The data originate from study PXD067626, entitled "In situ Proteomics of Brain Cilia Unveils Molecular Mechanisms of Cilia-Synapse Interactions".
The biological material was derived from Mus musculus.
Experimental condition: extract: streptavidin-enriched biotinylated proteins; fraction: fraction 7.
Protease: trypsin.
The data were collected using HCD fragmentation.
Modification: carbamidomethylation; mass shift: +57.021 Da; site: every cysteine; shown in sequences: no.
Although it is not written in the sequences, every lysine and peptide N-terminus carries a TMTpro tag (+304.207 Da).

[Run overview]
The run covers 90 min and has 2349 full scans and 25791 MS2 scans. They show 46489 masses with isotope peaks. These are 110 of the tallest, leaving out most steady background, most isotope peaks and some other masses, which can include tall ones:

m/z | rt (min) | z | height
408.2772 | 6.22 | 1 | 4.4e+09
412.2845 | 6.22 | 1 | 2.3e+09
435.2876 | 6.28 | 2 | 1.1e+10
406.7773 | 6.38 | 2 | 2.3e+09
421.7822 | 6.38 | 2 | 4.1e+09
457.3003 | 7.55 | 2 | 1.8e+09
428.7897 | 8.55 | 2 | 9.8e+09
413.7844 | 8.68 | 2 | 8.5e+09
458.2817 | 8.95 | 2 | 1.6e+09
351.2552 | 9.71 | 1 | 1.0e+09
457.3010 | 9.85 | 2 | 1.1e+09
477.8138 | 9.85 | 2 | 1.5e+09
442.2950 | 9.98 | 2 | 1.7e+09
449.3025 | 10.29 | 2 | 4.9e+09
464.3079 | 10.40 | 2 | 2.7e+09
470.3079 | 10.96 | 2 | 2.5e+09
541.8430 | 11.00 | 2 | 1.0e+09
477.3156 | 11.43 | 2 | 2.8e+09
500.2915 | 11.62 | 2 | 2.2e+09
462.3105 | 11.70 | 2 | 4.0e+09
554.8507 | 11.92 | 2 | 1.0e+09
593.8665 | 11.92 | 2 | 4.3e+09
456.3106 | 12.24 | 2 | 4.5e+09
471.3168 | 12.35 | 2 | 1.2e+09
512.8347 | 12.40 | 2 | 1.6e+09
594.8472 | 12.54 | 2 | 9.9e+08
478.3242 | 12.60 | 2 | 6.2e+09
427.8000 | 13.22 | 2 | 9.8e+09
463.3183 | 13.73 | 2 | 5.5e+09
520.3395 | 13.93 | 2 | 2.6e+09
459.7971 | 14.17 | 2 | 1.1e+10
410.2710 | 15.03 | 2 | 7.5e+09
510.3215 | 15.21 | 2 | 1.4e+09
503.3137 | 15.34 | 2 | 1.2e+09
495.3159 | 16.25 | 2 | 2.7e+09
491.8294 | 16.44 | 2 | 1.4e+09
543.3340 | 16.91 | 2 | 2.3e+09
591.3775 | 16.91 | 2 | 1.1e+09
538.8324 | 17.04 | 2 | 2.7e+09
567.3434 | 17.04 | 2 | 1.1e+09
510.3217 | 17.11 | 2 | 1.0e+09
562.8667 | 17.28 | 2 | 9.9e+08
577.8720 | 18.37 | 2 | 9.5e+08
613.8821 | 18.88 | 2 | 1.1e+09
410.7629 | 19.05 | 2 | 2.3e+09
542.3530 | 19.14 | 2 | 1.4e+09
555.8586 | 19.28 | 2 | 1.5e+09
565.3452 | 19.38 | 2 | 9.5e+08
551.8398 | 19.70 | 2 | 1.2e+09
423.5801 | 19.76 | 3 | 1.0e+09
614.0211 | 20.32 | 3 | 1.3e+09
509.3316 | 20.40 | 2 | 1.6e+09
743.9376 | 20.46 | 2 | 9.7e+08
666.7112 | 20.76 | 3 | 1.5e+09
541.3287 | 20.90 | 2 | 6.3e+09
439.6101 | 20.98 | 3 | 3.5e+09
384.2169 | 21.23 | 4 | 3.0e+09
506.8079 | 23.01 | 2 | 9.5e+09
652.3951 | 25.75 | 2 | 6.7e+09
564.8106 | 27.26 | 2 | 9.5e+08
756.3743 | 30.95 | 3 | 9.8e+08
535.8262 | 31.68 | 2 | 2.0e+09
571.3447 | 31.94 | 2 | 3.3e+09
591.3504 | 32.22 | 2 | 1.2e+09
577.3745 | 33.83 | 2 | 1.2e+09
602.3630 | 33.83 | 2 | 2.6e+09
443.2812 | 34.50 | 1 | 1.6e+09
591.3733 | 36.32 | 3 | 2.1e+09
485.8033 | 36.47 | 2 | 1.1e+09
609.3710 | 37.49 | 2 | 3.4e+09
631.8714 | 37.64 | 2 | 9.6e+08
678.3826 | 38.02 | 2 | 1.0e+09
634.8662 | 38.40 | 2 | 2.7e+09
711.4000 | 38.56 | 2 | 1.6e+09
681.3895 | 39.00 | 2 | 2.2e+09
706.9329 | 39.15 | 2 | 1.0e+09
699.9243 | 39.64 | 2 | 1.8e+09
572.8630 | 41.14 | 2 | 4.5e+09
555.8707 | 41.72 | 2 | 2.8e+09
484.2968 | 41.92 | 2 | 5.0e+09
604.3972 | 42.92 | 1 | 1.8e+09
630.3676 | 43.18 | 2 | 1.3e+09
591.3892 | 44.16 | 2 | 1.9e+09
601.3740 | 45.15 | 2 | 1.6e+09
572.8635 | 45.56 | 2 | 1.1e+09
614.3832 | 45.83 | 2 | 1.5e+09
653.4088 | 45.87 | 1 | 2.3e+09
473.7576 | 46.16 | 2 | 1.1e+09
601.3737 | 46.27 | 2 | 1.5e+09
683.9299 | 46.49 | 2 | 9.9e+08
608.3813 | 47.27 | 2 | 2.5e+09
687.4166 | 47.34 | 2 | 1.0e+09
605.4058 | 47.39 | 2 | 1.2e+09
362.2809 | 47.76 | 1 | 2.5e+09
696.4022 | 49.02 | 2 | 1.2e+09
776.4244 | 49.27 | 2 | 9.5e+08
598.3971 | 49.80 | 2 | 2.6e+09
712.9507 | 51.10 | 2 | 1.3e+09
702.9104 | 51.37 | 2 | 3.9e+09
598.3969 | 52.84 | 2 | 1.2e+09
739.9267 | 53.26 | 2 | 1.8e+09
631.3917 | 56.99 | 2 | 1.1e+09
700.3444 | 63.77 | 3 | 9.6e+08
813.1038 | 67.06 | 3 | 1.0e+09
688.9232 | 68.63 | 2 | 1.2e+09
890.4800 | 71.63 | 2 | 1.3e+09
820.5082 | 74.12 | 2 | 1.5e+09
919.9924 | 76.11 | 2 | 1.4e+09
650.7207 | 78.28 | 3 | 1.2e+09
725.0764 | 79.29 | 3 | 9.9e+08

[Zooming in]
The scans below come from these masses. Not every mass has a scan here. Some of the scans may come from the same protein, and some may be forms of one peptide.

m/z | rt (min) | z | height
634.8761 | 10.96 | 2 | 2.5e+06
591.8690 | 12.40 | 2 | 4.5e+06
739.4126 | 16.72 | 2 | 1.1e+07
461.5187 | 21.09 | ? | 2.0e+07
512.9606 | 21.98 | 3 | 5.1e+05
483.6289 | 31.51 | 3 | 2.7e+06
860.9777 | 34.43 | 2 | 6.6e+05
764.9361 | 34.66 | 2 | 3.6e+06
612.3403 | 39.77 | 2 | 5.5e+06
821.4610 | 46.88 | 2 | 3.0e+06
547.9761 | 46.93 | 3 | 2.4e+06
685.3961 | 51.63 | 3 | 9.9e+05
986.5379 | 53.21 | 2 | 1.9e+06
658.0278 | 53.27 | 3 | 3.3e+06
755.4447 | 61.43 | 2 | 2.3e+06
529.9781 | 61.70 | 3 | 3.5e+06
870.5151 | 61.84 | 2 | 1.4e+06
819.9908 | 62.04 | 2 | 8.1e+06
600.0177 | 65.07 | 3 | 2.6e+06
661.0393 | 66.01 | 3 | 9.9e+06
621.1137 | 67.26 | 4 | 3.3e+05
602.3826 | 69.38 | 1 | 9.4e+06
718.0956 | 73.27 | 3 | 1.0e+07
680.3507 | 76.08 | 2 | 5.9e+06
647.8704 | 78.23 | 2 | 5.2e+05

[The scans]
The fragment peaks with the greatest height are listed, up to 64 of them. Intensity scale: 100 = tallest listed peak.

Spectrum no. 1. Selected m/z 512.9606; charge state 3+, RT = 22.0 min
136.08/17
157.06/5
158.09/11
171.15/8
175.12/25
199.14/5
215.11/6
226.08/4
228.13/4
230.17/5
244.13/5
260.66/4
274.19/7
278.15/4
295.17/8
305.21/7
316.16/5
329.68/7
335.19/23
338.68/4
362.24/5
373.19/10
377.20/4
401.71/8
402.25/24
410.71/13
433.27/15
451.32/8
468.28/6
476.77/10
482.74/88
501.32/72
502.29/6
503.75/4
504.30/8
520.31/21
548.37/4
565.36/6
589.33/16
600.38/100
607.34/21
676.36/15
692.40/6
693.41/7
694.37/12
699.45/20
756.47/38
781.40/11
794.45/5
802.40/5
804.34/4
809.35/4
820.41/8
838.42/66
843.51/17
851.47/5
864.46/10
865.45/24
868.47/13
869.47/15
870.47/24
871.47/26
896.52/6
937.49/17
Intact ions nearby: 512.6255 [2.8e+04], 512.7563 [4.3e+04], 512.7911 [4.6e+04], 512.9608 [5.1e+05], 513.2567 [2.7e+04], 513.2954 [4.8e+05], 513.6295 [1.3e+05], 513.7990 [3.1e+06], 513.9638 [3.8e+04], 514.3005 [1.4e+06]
Likeliest peptide: GASSSSGVVVQVR [high]
Protein: Protein stum homolog (Stum, Q0VBF8)
What each peak is:
175.12  y1
274.19  y2
402.25  y3
501.32  y4
600.38  y5
699.45  y6
756.47  y7
843.51  y8
362.24  b1
433.27  b2
520.31  b3
607.34  b4
694.37  b5
781.40  b6
838.42  b7
937.49  b8
158.09  y1-NH3
502.29  b3-H2O
589.33  b4-H2O
676.36  b5-H2O
820.41  b7-H2O
171.15  internal VV-CO
199.14  internal VV
228.13  internal VQ
244.13  internal SGV
305.21  tag ion

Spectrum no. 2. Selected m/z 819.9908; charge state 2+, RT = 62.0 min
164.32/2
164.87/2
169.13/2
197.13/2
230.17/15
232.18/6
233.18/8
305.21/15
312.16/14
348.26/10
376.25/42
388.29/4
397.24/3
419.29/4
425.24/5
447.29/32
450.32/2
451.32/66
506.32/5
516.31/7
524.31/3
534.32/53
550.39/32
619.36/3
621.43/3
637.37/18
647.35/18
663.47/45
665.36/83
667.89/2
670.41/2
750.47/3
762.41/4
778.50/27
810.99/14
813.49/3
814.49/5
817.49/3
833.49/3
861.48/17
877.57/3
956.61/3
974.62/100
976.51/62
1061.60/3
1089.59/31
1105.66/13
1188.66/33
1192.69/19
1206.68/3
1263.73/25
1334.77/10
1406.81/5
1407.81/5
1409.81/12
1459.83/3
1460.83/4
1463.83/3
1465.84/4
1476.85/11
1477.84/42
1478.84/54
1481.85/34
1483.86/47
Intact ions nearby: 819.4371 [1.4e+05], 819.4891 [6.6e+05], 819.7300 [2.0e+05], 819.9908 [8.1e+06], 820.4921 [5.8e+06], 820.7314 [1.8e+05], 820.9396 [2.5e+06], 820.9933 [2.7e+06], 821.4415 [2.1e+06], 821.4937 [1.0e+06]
Likeliest peptide: AASMPVDIVK [high]
Protein: Mitochondrial 2-oxoglutarate/malate carrier protein (Slc25a11, Q9CR62)
What each peak is:
451.32  y1
550.39  y2
663.47  y3
778.50  y4
877.57  y5
974.62  y6
1105.66  y7
1192.69  y8
1263.73  y9
376.25  b1
447.29  b2
534.32  b3
665.36  b4
762.41  b5
861.48  b6
976.51  b7
1089.59  b8
1188.66  b9
956.61  y6-H2O
516.31  b3-H2O
647.35  b4-H2O
348.26  a1
419.29  a2
506.32  a3
637.37  a4
833.49  a6
1061.60  a8
810.99  prec-H2O++
169.13  internal PV-CO
197.13  internal PV
312.16  internal PVD
425.24  internal PVDI
524.31  internal PVDIV
305.21  tag ion

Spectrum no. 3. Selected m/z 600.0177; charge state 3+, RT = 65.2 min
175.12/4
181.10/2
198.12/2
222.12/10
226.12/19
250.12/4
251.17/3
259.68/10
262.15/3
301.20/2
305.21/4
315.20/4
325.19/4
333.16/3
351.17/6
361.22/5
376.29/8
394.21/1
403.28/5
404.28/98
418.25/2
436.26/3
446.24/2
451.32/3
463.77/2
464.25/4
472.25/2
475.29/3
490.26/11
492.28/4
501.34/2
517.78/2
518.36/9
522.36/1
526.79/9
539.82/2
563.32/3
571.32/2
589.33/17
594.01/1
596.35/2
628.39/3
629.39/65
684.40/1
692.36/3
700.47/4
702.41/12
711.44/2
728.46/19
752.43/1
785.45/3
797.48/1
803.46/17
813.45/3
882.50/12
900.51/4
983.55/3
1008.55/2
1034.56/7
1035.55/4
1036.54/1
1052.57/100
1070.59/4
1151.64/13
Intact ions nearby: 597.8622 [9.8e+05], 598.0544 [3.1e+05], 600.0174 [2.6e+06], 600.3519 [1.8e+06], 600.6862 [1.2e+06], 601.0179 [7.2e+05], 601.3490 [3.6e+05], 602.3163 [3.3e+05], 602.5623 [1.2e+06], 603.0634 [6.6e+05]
Likeliest peptide: VPQVST[Dehydrated]PTLVEVSR [medium]; or VPQVS[Dehydrated]TPTLVEVSR [very low]
Protein: Albumin (ALB, P02769, Bos taurus), a common contaminant
What each peak is under the best match:
175.12  y1
262.15  y2
361.22  y3
490.26  y4
589.33  y5
702.41  y6
803.46  y7
900.51  y8
983.55  y9
492.28  y9++
1070.59  y10
404.28  b1
501.34  b2
629.39  b3
728.46  b4
472.25  y4-H2O
571.32  y5-H2O
684.40  y6-H2O
785.45  y7-H2O
882.50  y8-H2O
1052.57  y10-H2O
526.79  y10-H2O++
1151.64  y11-H2O
711.44  b4-NH3
797.48  b5-H2O
376.29  a1
700.47  a4
594.01  prec-H2O+++
181.10  internal T[Dehydrated]P
198.12  internal PQ-CO
226.12  internal PQ
325.19  internal PQV
305.21  tag ion

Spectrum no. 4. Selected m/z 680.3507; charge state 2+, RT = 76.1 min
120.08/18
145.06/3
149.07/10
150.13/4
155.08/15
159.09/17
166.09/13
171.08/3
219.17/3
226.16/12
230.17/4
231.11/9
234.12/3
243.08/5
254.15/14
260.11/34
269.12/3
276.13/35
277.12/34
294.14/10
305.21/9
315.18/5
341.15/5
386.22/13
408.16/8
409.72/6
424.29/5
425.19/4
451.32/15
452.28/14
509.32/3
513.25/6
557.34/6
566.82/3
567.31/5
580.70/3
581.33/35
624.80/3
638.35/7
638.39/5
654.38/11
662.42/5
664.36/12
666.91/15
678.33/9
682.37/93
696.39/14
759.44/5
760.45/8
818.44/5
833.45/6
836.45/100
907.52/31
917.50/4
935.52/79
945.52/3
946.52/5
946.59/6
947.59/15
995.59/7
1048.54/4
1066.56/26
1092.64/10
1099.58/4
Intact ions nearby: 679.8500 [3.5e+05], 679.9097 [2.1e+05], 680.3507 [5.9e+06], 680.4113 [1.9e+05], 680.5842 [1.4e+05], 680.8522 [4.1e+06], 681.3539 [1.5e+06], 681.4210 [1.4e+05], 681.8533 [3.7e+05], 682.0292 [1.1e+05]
Likeliest peptide: FETPGVMQF [high]
Protein: 2-oxoglutarate dehydrogenase-like, mitochondrial (Ogdhl, B2RXT3)
What each peak is:
166.09  y1
294.14  y2
425.19  y3
678.33  y6
452.28  b1
581.33  b2
682.37  b3
836.45  b5
935.52  b6
1066.56  b7
276.13  y2-H2O
277.12  y2-NH3
408.16  y3-NH3
664.36  b3-H2O
818.44  b5-H2O
917.50  b6-H2O
1048.54  b7-H2O
424.29  a1
654.38  a3
907.52  a6
155.08  internal PG
254.15  internal PGV
260.11  internal MQ
513.25  internal PGVMQ
120.08  Imm-F
305.21  tag ion

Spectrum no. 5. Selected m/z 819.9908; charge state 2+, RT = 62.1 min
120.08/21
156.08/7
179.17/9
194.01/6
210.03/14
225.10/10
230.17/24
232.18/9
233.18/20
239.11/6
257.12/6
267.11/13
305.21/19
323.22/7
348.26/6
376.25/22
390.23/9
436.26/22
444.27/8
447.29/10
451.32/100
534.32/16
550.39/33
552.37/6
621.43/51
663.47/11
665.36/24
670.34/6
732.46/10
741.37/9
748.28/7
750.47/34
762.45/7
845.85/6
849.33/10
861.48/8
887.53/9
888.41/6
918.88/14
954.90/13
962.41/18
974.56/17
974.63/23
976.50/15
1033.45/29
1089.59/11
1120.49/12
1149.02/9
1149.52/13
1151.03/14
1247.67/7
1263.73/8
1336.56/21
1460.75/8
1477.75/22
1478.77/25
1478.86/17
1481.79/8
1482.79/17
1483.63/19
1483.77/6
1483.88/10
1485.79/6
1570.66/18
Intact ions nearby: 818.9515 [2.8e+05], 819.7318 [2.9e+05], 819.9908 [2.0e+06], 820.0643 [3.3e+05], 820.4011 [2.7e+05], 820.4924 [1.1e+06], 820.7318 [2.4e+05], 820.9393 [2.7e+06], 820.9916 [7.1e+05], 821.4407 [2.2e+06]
Same precursor as scan 2 and at about the same time. Shared peaks include that scan's b6, b7, b8, y1, y2, y3, y6 and y9.
Likeliest peptide: AASMPVDIVK [high]
Protein: Mitochondrial 2-oxoglutarate/malate carrier protein (Slc25a11, Q9CR62)
What each peak is:
451.32  y1
550.39  y2
663.47  y3
974.63  y6
1263.73  y9
376.25  b1
447.29  b2
534.32  b3
665.36  b4
861.48  b6
976.50  b7
1089.59  b8
348.26  a1
305.21  tag ion

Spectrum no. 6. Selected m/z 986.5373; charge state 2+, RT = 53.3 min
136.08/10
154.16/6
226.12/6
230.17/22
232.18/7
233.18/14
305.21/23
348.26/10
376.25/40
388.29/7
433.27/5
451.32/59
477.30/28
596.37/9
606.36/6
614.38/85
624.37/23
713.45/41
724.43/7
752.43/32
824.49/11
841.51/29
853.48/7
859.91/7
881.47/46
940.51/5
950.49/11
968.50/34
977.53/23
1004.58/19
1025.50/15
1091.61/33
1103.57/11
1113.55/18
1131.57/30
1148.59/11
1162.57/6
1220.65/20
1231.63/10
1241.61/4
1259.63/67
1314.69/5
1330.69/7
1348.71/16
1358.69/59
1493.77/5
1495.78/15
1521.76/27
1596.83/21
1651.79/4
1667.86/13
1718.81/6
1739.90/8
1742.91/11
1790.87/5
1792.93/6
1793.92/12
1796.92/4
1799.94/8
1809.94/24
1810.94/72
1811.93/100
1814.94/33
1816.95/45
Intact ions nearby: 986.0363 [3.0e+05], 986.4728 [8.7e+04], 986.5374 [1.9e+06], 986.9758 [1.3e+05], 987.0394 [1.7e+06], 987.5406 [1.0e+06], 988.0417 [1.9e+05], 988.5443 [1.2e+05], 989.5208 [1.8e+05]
Likeliest peptide: ATFQESYQVYK [high]
Protein: Arginyl-tRNA--protein transferase 1 (Ate1, Q9Z2A5)
What each peak is:
451.32  y1
614.38  y2
713.45  y3
841.51  y4
1004.58  y5
1091.61  y6
1220.65  y7
1348.71  y8
1495.78  y9
1596.83  y10
376.25  b1
477.30  b2
624.37  b3
752.43  b4
881.47  b5
968.50  b6
1131.57  b7
1259.63  b8
1358.69  b9
1521.76  b10
824.49  y4-NH3
1330.69  y8-H2O
606.36  b3-H2O
950.49  b6-H2O
1113.55  b7-H2O
1241.61  b8-H2O
348.26  a1
596.37  a3
724.43  a4
853.48  a5
940.51  a6
1103.57  a7
1231.63  a8
1493.77  a10
977.53  prec-H2O++
136.08  Imm-Y
305.21  tag ion

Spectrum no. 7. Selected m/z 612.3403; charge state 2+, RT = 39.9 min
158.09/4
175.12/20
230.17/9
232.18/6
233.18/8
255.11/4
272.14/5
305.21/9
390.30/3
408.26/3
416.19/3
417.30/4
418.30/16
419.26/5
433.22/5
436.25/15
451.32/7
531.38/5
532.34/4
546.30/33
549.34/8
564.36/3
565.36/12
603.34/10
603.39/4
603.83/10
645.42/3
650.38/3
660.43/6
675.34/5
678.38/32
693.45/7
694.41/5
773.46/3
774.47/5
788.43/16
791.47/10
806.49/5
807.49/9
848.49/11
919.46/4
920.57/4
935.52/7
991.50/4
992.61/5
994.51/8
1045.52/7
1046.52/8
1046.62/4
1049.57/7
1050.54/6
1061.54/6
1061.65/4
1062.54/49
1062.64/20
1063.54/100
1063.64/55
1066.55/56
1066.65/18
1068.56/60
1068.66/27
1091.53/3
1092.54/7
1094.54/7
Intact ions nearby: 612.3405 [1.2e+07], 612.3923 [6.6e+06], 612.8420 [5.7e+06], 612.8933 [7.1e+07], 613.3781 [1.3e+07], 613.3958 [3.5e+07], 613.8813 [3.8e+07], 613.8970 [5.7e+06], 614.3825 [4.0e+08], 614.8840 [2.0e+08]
Likeliest peptide: MLELGSNR [high]
Protein: Protein phosphatase 1 regulatory subunit 7 (Ppp1r7, Q3UM45)
What each peak is:
175.12  y1
433.22  y4
546.30  y5
675.34  y6
788.43  y7
436.25  b1
549.34  b2
678.38  b3
791.47  b4
848.49  b5
935.52  b6
1049.57  b7
158.09  y1-NH3
272.14  y2-NH3
416.19  y4-NH3
773.46  b4-H2O
408.26  a1
650.38  a3
603.34  prec-H2O++
603.83  prec-NH3++
305.21  tag ion

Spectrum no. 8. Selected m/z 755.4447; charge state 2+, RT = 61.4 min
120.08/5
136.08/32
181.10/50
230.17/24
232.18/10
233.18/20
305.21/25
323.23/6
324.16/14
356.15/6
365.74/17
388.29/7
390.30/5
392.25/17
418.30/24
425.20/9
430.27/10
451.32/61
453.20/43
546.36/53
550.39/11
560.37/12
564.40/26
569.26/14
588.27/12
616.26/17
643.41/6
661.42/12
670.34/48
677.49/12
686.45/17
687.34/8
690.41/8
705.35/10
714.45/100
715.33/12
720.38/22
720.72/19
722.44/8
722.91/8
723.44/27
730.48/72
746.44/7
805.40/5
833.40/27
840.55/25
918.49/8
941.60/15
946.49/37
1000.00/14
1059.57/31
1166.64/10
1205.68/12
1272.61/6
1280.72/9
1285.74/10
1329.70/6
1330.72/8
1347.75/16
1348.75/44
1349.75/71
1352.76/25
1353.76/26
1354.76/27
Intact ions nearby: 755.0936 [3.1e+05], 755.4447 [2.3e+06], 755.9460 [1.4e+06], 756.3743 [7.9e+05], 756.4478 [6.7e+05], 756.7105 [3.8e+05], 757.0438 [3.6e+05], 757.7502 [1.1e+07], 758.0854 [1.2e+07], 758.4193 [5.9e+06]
Likeliest peptide: SYDYLLK [high]
Protein: Ras-related protein Rab-40C (Rab40c, Q8VHQ4)
What each peak is:
451.32  y1
564.40  y2
677.49  y3
840.55  y4
392.25  b1
670.34  b3
833.40  b4
946.49  b5
1059.57  b6
805.40  a4
918.49  a5
746.44  prec-H2O++
136.08  Imm-Y
305.21  tag ion

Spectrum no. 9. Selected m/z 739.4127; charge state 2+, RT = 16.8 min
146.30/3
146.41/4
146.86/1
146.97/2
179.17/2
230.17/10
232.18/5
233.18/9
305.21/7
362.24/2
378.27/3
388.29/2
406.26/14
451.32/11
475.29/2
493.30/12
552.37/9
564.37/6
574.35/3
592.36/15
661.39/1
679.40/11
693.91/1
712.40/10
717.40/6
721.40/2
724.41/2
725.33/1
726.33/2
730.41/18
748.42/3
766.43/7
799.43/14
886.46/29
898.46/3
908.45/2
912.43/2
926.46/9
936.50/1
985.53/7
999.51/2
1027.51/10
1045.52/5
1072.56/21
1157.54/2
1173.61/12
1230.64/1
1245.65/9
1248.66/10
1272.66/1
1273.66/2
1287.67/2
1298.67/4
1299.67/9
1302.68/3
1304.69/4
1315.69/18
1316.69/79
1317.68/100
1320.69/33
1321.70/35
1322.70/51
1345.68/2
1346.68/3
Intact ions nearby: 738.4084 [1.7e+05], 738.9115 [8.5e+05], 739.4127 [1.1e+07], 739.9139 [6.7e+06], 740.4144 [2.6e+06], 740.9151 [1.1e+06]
Likeliest peptide: TSVSSCTK [high]
Protein: 2-oxoglutarate dehydrogenase-like, mitochondrial (Ogdhl, B2RXT3)
What each peak is:
451.32  y1
552.37  y2
712.40  y3
799.43  y4
886.46  y5
985.53  y6
1072.56  y7
406.26  b1
493.30  b2
592.36  b3
679.40  b4
766.43  b5
926.46  b6
1027.51  b7
475.29  b2-H2O
574.35  b3-H2O
661.39  b4-H2O
748.42  b5-H2O
908.45  b6-H2O
378.27  a1
564.37  a3
898.46  a6
999.51  a7
730.41  prec-H2O++
305.21  tag ion

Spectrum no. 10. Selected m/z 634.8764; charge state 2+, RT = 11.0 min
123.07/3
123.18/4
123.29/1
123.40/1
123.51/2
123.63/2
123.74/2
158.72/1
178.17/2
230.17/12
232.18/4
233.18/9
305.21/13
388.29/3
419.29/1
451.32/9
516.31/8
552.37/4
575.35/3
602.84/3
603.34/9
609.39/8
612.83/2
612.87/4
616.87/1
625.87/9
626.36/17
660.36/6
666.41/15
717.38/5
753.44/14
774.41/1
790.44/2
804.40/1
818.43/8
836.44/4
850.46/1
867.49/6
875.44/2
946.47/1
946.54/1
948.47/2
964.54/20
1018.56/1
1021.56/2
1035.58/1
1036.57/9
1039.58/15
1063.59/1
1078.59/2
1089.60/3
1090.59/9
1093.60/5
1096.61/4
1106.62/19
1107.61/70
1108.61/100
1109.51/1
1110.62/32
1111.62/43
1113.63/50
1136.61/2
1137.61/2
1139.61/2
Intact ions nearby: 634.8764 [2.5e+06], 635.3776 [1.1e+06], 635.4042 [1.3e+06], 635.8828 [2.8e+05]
Likeliest peptide: PNSGGTK [high]
Protein: Glycylpeptide N-tetradecanoyltransferase 2 (Nmt2, O70311) (or a close relative)
What each peak is:
451.32  y1
552.37  y2
609.39  y3
666.41  y4
753.44  y5
867.49  y6
516.31  b2
603.34  b3
660.36  b4
717.38  b5
818.43  b6
850.46  y6-NH3
575.35  a3
790.44  a6
625.87  prec-H2O++
626.36  prec-NH3++
305.21  tag ion

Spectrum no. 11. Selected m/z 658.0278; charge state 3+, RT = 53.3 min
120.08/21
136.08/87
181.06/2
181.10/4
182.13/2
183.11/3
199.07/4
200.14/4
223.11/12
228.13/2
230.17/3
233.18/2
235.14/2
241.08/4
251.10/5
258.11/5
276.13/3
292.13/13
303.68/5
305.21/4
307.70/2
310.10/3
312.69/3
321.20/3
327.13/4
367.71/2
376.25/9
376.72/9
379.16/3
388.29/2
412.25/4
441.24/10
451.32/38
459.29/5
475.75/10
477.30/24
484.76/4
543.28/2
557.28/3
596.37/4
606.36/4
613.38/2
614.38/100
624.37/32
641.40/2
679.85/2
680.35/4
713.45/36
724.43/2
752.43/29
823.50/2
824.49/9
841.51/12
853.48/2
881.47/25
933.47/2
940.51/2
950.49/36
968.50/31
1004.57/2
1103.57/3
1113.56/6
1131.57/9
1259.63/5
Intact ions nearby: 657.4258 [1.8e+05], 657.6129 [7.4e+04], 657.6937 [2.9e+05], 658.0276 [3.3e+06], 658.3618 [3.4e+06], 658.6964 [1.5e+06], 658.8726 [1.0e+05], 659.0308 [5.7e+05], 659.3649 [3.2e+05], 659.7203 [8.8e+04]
The same neutral mass as scan 6, at another charge and at about the same time. Shared peaks include scan 6's b6, b7, b8, y1, y2, y3, y4 and y5.
Likeliest peptide: ATFQESYQVYK [high]
Protein: Arginyl-tRNA--protein transferase 1 (Ate1, Q9Z2A5)
What each peak is:
451.32  y1
614.38  y2
307.70  y2++
713.45  y3
841.51  y4
1004.57  y5
376.25  b1
477.30  b2
624.37  b3
752.43  b4
881.47  b5
968.50  b6
1131.57  b7
1259.63  b8
823.50  y4-H2O
824.49  y4-NH3
459.29  b2-H2O
606.36  b3-H2O
950.49  b6-H2O
1113.56  b7-H2O
596.37  a3
724.43  a4
853.48  a5
940.51  a6
1103.57  a7
200.14  internal QV-CO
223.11  internal SY-CO
228.13  internal QV
251.10  internal SY
258.11  internal QE
276.13  internal FQ
292.13  internal YQ
379.16  internal SYQ
120.08  Imm-F
136.08  Imm-Y
305.21  tag ion

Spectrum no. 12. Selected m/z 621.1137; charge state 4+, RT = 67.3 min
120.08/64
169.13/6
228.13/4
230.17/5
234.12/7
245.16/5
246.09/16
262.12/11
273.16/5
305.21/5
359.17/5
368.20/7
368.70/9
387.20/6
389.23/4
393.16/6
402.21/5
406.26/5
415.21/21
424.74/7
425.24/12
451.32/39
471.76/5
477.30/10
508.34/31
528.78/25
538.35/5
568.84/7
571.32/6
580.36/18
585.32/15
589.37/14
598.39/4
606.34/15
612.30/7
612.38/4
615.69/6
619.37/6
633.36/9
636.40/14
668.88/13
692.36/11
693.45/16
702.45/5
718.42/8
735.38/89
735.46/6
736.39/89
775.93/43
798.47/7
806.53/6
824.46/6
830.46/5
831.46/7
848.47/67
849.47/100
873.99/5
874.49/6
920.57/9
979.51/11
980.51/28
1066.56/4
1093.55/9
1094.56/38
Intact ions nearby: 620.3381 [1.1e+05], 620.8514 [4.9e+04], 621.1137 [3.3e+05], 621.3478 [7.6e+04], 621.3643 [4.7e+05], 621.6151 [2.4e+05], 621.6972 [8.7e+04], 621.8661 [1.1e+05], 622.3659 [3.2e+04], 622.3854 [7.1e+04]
Likeliest peptide: LVANPSHLEAVDPVVQGK [high]
Protein: 2-oxoglutarate dehydrogenase-like, mitochondrial (Ogdhl, B2RXT3)
What each peak is:
451.32  y1
508.34  y2
636.40  y3
735.46  y4
702.45  b4
568.84  b8++
633.36  b9++
668.88  b10++
718.42  b11++
775.93  b12++
824.46  b13++
873.99  b14++
619.37  y3-NH3
305.21  tag ion
874.49  b14++ 13C

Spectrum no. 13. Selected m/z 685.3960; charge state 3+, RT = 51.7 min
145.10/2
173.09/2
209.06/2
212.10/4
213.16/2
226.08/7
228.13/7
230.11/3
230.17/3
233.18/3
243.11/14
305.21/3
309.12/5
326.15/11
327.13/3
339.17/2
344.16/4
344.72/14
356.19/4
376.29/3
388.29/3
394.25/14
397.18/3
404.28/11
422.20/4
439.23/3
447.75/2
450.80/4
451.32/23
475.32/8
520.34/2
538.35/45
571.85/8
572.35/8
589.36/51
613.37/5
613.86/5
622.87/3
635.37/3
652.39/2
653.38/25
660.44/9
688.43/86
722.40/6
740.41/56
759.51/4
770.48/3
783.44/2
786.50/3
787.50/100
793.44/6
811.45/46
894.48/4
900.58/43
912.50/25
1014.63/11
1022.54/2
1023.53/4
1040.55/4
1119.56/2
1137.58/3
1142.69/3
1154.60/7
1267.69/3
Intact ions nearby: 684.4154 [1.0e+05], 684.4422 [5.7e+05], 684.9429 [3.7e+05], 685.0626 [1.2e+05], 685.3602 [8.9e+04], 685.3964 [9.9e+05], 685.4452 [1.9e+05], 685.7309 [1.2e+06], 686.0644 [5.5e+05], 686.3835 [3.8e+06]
Likeliest peptide: VANVVINQTASDSK [high]
Protein: B-TFIID TATA-box binding protein associated factor 1 (Btaf1, E9QAE3)
What each peak is:
451.32  y1
538.35  y2
653.38  y3
740.41  y4
811.45  y5
912.50  y6
1040.55  y7
1154.60  y8
1267.69  y9
404.28  b1
475.32  b2
589.36  b3
688.43  b4
787.50  b5
900.58  b6
1014.63  b7
1142.69  b8
520.34  y2-H2O
635.37  y3-H2O
722.40  y4-H2O
793.44  y5-H2O
894.48  y6-H2O
447.75  y6-H2O++
1022.54  y7-H2O
1023.53  y7-NH3
1137.58  y8-NH3
770.48  b5-NH3
376.29  a1
660.44  a4
759.51  a5
145.10  internal TA-CO
173.09  internal TA
212.10  internal QT-H2O
213.16  internal VI
228.13  internal IN
230.11  internal QT
243.11  internal NQ
326.15  internal NQT-H2O
344.16  internal NQT
356.19  internal INQ
305.21  tag ion

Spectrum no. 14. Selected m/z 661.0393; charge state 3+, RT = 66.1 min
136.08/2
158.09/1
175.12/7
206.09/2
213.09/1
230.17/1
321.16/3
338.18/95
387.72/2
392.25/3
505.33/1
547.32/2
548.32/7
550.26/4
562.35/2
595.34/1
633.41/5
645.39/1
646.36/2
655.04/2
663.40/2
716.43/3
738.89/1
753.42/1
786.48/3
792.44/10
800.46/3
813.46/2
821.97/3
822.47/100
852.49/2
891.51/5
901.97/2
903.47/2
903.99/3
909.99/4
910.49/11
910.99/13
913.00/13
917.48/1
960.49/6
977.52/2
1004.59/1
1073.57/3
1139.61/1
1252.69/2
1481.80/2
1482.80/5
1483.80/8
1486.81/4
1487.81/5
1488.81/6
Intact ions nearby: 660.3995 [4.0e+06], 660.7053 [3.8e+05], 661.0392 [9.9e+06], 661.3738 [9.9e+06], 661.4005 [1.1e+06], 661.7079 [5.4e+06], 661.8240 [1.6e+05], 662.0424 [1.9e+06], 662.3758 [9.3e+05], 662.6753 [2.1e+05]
Likeliest peptide: SIGTEVIGTLRPDYR [high]
Protein: Hepatic and glial cell adhesion molecule (Hepacam, Q640R3)
What each peak is:
175.12  y1
338.18  y2
550.26  y4
977.52  y8
595.34  y10++
738.89  y13++
392.25  b1
505.33  b2
562.35  b3
663.40  b4
792.44  b5
891.51  b6
1004.59  b7
716.43  b11++
822.47  b13++
903.99  b14++
158.09  y1-NH3
321.16  y2-NH3
903.47  y7-NH3
960.49  y8-NH3
1073.57  y9-NH3
645.39  b4-H2O
813.46  b13-H2O++
655.04  prec-H2O+++
213.09  internal PD
136.08  Imm-Y

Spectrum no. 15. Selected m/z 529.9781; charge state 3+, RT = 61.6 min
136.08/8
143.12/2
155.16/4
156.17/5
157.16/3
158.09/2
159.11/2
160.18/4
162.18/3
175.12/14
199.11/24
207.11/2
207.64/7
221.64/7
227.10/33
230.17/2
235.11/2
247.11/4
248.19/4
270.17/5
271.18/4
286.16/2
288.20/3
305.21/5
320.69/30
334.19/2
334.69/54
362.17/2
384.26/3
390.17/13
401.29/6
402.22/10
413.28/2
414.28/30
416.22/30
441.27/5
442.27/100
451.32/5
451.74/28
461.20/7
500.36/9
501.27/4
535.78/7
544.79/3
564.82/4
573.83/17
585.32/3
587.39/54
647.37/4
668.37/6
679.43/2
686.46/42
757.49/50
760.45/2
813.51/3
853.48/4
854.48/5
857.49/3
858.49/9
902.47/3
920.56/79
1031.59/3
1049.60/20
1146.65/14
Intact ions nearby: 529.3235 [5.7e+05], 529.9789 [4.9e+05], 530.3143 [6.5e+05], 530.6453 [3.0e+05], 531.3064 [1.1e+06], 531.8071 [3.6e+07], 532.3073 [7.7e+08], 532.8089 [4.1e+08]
Likeliest peptide: HPEYAVSVLLR [high]
Protein: Albumin (ALB, P02769, Bos taurus), a common contaminant
What each peak is:
175.12  y1
288.20  y2
401.29  y3
500.36  y4
587.39  y5
686.46  y6
757.49  y7
920.56  y8
1049.60  y9
1146.65  y10
573.83  y10++
442.27  b1
221.64  b1++
270.17  b2++
668.37  b3
334.69  b3++
416.22  b4++
902.47  b5
451.74  b5++
501.27  b6++
544.79  b7++
158.09  y1-NH3
271.18  y2-NH3
384.26  y3-NH3
1031.59  y9-H2O
564.82  y10-H2O++
535.78  b7-H2O++
585.32  b8-H2O++
414.28  a1
199.11  internal PE-CO
207.11  internal YA-CO
227.10  internal PE
235.11  internal YA
390.17  internal PEY
413.28  internal SVLL
461.20  internal PEYA
136.08  Imm-Y
305.21  tag ion

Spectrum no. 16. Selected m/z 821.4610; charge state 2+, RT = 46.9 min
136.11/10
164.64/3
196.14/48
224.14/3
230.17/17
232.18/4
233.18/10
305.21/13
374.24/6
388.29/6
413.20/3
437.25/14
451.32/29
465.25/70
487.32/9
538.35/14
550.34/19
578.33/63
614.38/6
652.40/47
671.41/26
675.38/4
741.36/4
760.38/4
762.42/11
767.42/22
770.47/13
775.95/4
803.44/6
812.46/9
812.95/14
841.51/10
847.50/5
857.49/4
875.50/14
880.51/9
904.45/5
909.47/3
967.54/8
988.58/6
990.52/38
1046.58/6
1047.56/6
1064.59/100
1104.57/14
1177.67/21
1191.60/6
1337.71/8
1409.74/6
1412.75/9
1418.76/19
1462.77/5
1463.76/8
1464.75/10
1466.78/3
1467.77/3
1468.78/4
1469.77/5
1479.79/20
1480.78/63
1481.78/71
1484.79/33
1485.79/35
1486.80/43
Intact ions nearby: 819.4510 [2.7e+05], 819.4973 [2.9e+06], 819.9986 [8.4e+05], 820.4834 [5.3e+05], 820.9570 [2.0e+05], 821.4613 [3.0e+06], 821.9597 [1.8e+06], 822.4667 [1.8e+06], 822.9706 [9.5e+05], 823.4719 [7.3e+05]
Likeliest peptide: CLPSLDNSK [high]
Protein: Arginyl-tRNA--protein transferase 1 (Ate1, Q9Z2A5)
What each peak is:
451.32  y1
538.35  y2
652.40  y3
767.42  y4
880.51  y5
967.54  y6
1064.59  y7
1177.67  y8
465.25  b1
578.33  b2
675.38  b3
762.42  b4
875.50  b5
990.52  b6
1104.57  b7
1191.60  b8
1046.58  y7-H2O
1047.56  y7-NH3
857.49  b5-H2O
437.25  a1
550.34  a2
847.50  a5
812.46  prec-H2O++
812.95  prec-NH3++
413.20  internal PSLD
305.21  tag ion

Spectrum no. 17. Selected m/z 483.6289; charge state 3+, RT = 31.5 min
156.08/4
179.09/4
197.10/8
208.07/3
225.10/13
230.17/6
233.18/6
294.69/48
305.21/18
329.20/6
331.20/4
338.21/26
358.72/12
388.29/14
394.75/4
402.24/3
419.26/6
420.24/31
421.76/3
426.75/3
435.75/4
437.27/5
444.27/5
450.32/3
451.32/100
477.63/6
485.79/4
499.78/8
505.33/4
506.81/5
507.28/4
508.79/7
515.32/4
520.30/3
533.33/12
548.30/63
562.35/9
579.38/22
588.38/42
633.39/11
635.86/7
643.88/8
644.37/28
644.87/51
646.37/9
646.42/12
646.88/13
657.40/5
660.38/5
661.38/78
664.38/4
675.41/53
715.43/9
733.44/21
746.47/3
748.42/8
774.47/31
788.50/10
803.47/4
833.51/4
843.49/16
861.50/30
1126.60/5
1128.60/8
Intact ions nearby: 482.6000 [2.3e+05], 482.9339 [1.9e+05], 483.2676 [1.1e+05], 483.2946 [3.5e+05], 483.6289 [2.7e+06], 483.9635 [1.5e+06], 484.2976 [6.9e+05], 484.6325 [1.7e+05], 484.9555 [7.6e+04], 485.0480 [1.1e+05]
Likeliest peptide: DQLLSHK [high]
Protein: E3 ubiquitin-protein ligase listerin (Ltn1, Q6A009)
What each peak is:
451.32  y1
588.38  y2
294.69  y2++
675.41  y3
338.21  y3++
788.50  y4
394.75  y4++
515.32  y6++
420.24  b1
548.30  b2
661.38  b3
774.47  b4
861.50  b5
499.78  b6++
657.40  y3-H2O
329.20  y3-H2O++
506.81  y6-NH3++
843.49  b5-H2O
520.30  a2
633.39  a3
746.47  a4
833.51  a5
477.63  prec-H2O+++
197.10  internal SH-CO
225.10  internal SH
305.21  tag ion

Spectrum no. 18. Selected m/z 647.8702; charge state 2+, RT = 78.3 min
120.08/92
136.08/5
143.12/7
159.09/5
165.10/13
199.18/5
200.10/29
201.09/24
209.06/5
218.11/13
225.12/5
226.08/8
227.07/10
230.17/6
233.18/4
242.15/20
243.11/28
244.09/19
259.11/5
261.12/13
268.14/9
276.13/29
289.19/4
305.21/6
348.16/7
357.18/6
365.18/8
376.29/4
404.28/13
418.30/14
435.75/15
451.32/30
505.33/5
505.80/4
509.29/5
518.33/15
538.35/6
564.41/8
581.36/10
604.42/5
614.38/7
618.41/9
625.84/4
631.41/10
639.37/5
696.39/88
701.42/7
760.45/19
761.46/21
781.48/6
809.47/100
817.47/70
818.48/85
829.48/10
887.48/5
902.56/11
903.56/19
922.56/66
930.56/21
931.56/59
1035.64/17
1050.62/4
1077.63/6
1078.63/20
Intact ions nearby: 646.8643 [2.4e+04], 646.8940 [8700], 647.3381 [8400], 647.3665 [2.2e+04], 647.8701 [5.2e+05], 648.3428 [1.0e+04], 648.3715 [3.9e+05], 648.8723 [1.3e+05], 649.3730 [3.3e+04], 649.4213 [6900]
Likeliest peptide: VNLEGIFQA [high]
Protein: Glycylpeptide N-tetradecanoyltransferase 2 (Nmt2, O70311)
What each peak is:
218.11  y2
365.18  y3
404.28  b1
518.33  b2
631.41  b3
760.45  b4
817.47  b5
930.56  b6
1077.63  b7
200.10  y2-H2O
201.09  y2-NH3
348.16  y3-NH3
614.38  b3-NH3
376.29  a1
902.56  a6
357.18  internal NLE
120.08  Imm-F
305.21  tag ion

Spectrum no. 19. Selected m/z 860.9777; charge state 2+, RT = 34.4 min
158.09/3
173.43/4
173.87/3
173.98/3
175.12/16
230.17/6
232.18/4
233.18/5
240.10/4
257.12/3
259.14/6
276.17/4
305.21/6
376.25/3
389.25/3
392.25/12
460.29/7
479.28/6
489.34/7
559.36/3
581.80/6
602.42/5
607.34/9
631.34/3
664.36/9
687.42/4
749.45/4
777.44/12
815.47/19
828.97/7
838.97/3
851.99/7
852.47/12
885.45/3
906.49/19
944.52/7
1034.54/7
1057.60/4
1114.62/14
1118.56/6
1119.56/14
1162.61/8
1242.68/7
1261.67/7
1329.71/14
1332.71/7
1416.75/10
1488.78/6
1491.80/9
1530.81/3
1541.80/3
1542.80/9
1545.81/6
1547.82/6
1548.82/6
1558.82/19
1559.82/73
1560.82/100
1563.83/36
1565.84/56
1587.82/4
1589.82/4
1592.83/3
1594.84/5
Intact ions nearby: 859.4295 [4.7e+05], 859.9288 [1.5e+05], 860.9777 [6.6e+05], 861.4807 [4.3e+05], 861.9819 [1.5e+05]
Likeliest peptide: SSQGLEQQVAITR [high]
Protein: 2-oxoglutarate dehydrogenase-like, mitochondrial (Ogdhl, B2RXT3)
What each peak is:
175.12  y1
276.17  y2
389.25  y3
460.29  y4
559.36  y5
687.42  y6
815.47  y7
944.52  y8
1057.60  y9
1114.62  y10
1242.68  y11
1329.71  y12
392.25  b1
479.28  b2
607.34  b3
664.36  b4
777.44  b5
906.49  b6
1034.54  b7
1162.61  b8
1261.67  b9
1332.71  b10
158.09  y1-NH3
259.14  y2-NH3
749.45  a5
852.47  prec-NH3++
305.21  tag ion

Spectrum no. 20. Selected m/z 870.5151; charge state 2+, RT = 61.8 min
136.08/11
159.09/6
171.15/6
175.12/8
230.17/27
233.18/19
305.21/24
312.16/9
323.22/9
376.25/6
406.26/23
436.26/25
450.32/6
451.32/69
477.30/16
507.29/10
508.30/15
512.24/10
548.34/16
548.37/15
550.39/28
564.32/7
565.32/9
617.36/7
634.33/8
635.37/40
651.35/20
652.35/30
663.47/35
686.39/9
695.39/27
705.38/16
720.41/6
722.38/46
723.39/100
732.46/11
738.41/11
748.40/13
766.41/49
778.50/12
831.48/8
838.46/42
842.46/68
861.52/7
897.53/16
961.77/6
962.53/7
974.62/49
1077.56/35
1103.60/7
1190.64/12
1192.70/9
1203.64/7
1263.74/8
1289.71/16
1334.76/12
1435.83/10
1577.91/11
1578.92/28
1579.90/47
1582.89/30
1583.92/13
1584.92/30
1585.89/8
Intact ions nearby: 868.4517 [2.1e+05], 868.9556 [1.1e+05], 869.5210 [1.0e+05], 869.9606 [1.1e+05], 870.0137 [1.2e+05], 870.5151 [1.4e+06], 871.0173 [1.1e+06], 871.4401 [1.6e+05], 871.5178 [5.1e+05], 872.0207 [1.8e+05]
Compared with scan 2, this peptide measures about 101.05 Da heavier. Shared peaks include that scan's y1, y2, y3, y4, y6, y8 and y9. Moved by the same mass: scan 2's b1 to 477.30 (b2 here), b2 to 548.34 (b3 here), b3 to 635.37 (b4 here), b4 to 766.41 (b5 here), b6 to 962.53 (b7 here).
Likeliest peptide: TAASMPVDIVK [high]
Protein: Mitochondrial 2-oxoglutarate/malate carrier protein (Slc25a11, Q9CR62)
What each peak is:
451.32  y1
550.39  y2
663.47  y3
778.50  y4
974.62  y6
1192.70  y8
1263.74  y9
1334.76  y10
406.26  b1
477.30  b2
548.34  b3
635.37  b4
766.41  b5
962.53  b7
1077.56  b8
1190.64  b9
1289.71  b10
617.36  b4-H2O
748.40  b5-H2O
738.41  a5
312.16  internal PVD
305.21  tag ion

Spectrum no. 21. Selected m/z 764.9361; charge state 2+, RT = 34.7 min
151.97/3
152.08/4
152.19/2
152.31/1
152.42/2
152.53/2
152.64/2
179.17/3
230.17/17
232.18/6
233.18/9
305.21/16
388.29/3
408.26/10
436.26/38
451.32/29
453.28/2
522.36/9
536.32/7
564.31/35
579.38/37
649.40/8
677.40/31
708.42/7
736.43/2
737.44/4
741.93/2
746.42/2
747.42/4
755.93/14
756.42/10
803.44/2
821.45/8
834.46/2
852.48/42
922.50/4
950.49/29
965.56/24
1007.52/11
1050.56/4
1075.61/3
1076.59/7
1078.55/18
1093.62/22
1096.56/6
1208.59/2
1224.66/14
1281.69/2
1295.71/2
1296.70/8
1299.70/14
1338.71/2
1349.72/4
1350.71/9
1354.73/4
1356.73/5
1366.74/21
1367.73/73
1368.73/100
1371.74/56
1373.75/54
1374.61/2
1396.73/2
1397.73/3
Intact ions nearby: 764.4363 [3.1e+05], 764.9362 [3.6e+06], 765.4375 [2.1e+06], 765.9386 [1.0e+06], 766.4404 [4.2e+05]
Likeliest peptide: MQLSGEGAK [high]
Protein: Mitochondrial 2-oxoglutarate/malate carrier protein (Slc25a11, Q9CR62)
What each peak is:
451.32  y1
522.36  y2
579.38  y3
708.42  y4
852.48  y6
965.56  y7
1093.62  y8
436.26  b1
564.31  b2
677.40  b3
821.45  b5
950.49  b6
1007.52  b7
1078.55  b8
834.46  y6-H2O
1075.61  y8-H2O
1076.59  y8-NH3
746.42  b4-H2O
803.44  b5-H2O
408.26  a1
536.32  a2
649.40  a3
922.50  a6
1050.56  a8
755.93  prec-H2O++
756.42  prec-NH3++
305.21  tag ion

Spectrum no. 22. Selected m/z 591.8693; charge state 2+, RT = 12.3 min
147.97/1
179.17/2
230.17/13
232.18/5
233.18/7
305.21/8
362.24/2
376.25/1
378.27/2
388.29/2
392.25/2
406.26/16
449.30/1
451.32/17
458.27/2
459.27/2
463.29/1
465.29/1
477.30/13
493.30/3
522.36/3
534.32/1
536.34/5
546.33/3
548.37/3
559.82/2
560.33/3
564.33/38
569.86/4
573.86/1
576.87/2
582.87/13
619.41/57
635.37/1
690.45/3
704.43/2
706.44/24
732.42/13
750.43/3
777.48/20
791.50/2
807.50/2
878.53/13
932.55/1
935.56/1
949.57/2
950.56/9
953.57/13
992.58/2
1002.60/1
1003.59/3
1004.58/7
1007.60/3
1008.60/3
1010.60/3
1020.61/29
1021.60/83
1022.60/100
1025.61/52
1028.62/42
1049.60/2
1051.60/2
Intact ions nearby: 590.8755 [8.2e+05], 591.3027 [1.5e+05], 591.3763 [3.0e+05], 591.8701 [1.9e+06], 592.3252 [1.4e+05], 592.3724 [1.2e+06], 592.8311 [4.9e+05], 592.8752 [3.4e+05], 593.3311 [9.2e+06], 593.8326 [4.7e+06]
Likeliest peptide: no reliable match

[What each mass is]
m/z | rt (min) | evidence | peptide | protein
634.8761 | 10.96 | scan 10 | PNSGGTK | Nmt2 (or a close relative)
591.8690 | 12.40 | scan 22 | unassigned | -
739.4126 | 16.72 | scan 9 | TSVSSCTK | Ogdhl
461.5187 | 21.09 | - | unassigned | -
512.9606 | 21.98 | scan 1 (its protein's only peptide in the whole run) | GASSSSGVVVQVR | Stum (rests on one peptide)
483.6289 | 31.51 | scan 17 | DQLLSHK | Ltn1
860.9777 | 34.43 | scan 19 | SSQGLEQQVAITR | Ogdhl
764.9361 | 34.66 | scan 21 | MQLSGEGAK | Slc25a11
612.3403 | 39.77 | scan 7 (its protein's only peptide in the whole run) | MLELGSNR | Ppp1r7 (rests on one peptide)
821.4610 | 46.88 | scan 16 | CLPSLDNSK | Ate1
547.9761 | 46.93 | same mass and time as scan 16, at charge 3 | CLPSLDNSK | Ate1
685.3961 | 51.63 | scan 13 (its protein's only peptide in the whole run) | VANVVINQTASDSK | Btaf1 (rests on one peptide)
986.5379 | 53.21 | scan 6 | ATFQESYQVYK | Ate1
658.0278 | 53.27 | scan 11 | ATFQESYQVYK | Ate1
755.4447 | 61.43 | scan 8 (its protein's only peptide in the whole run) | SYDYLLK | Rab40c (rests on one peptide)
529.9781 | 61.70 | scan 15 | HPEYAVSVLLR | ALB of Bos taurus, a contaminant
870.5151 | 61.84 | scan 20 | TAASMPVDIVK | Slc25a11
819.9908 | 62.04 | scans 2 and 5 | AASMPVDIVK | Slc25a11
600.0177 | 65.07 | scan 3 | VPQVST[Dehydrated]PTLVEVSR (site uncertain) | ALB of Bos taurus, a contaminant
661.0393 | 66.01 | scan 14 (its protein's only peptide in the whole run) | SIGTEVIGTLRPDYR | Hepacam (rests on one peptide)
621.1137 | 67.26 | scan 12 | LVANPSHLEAVDPVVQGK | Ogdhl
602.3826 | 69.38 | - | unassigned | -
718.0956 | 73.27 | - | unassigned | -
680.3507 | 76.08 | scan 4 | FETPGVMQF | Ogdhl
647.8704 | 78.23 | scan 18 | VNLEGIFQA | Nmt2

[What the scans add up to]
- Scans 2, 5, 20 and 21: 3 peptides of Mitochondrial 2-oxoglutarate/malate carrier protein (Slc25a11, Q9CR62). These scans cover residues 49-57 and 234-244 of its 314 residues.
- Scans 3 and 15: 2 peptides of Albumin (ALB, P02769, Bos taurus), a common contaminant. These scans cover residues 361-371 and 438-451 of its 607 residues.
- Scans 4, 9, 12 and 19: 4 peptides of 2-oxoglutarate dehydrogenase-like, mitochondrial (Ogdhl, B2RXT3). These scans cover residues 99-106, 225-233, 357-374 and 903-915 of its 1010 residues.
- Scans 6, 11 and 16: 2 peptides of Arginyl-tRNA--protein transferase 1 (Ate1, Q9Z2A5). These scans cover residues 284-294 and 439-447 of its 516 residues.
- Scans 10 and 18: 2 peptides of Glycylpeptide N-tetradecanoyltransferase 2 (Nmt2, O70311). These scans cover residues 59-65 and 304-312 of its 529 residues. 1 of the peptides could also come from a close relative.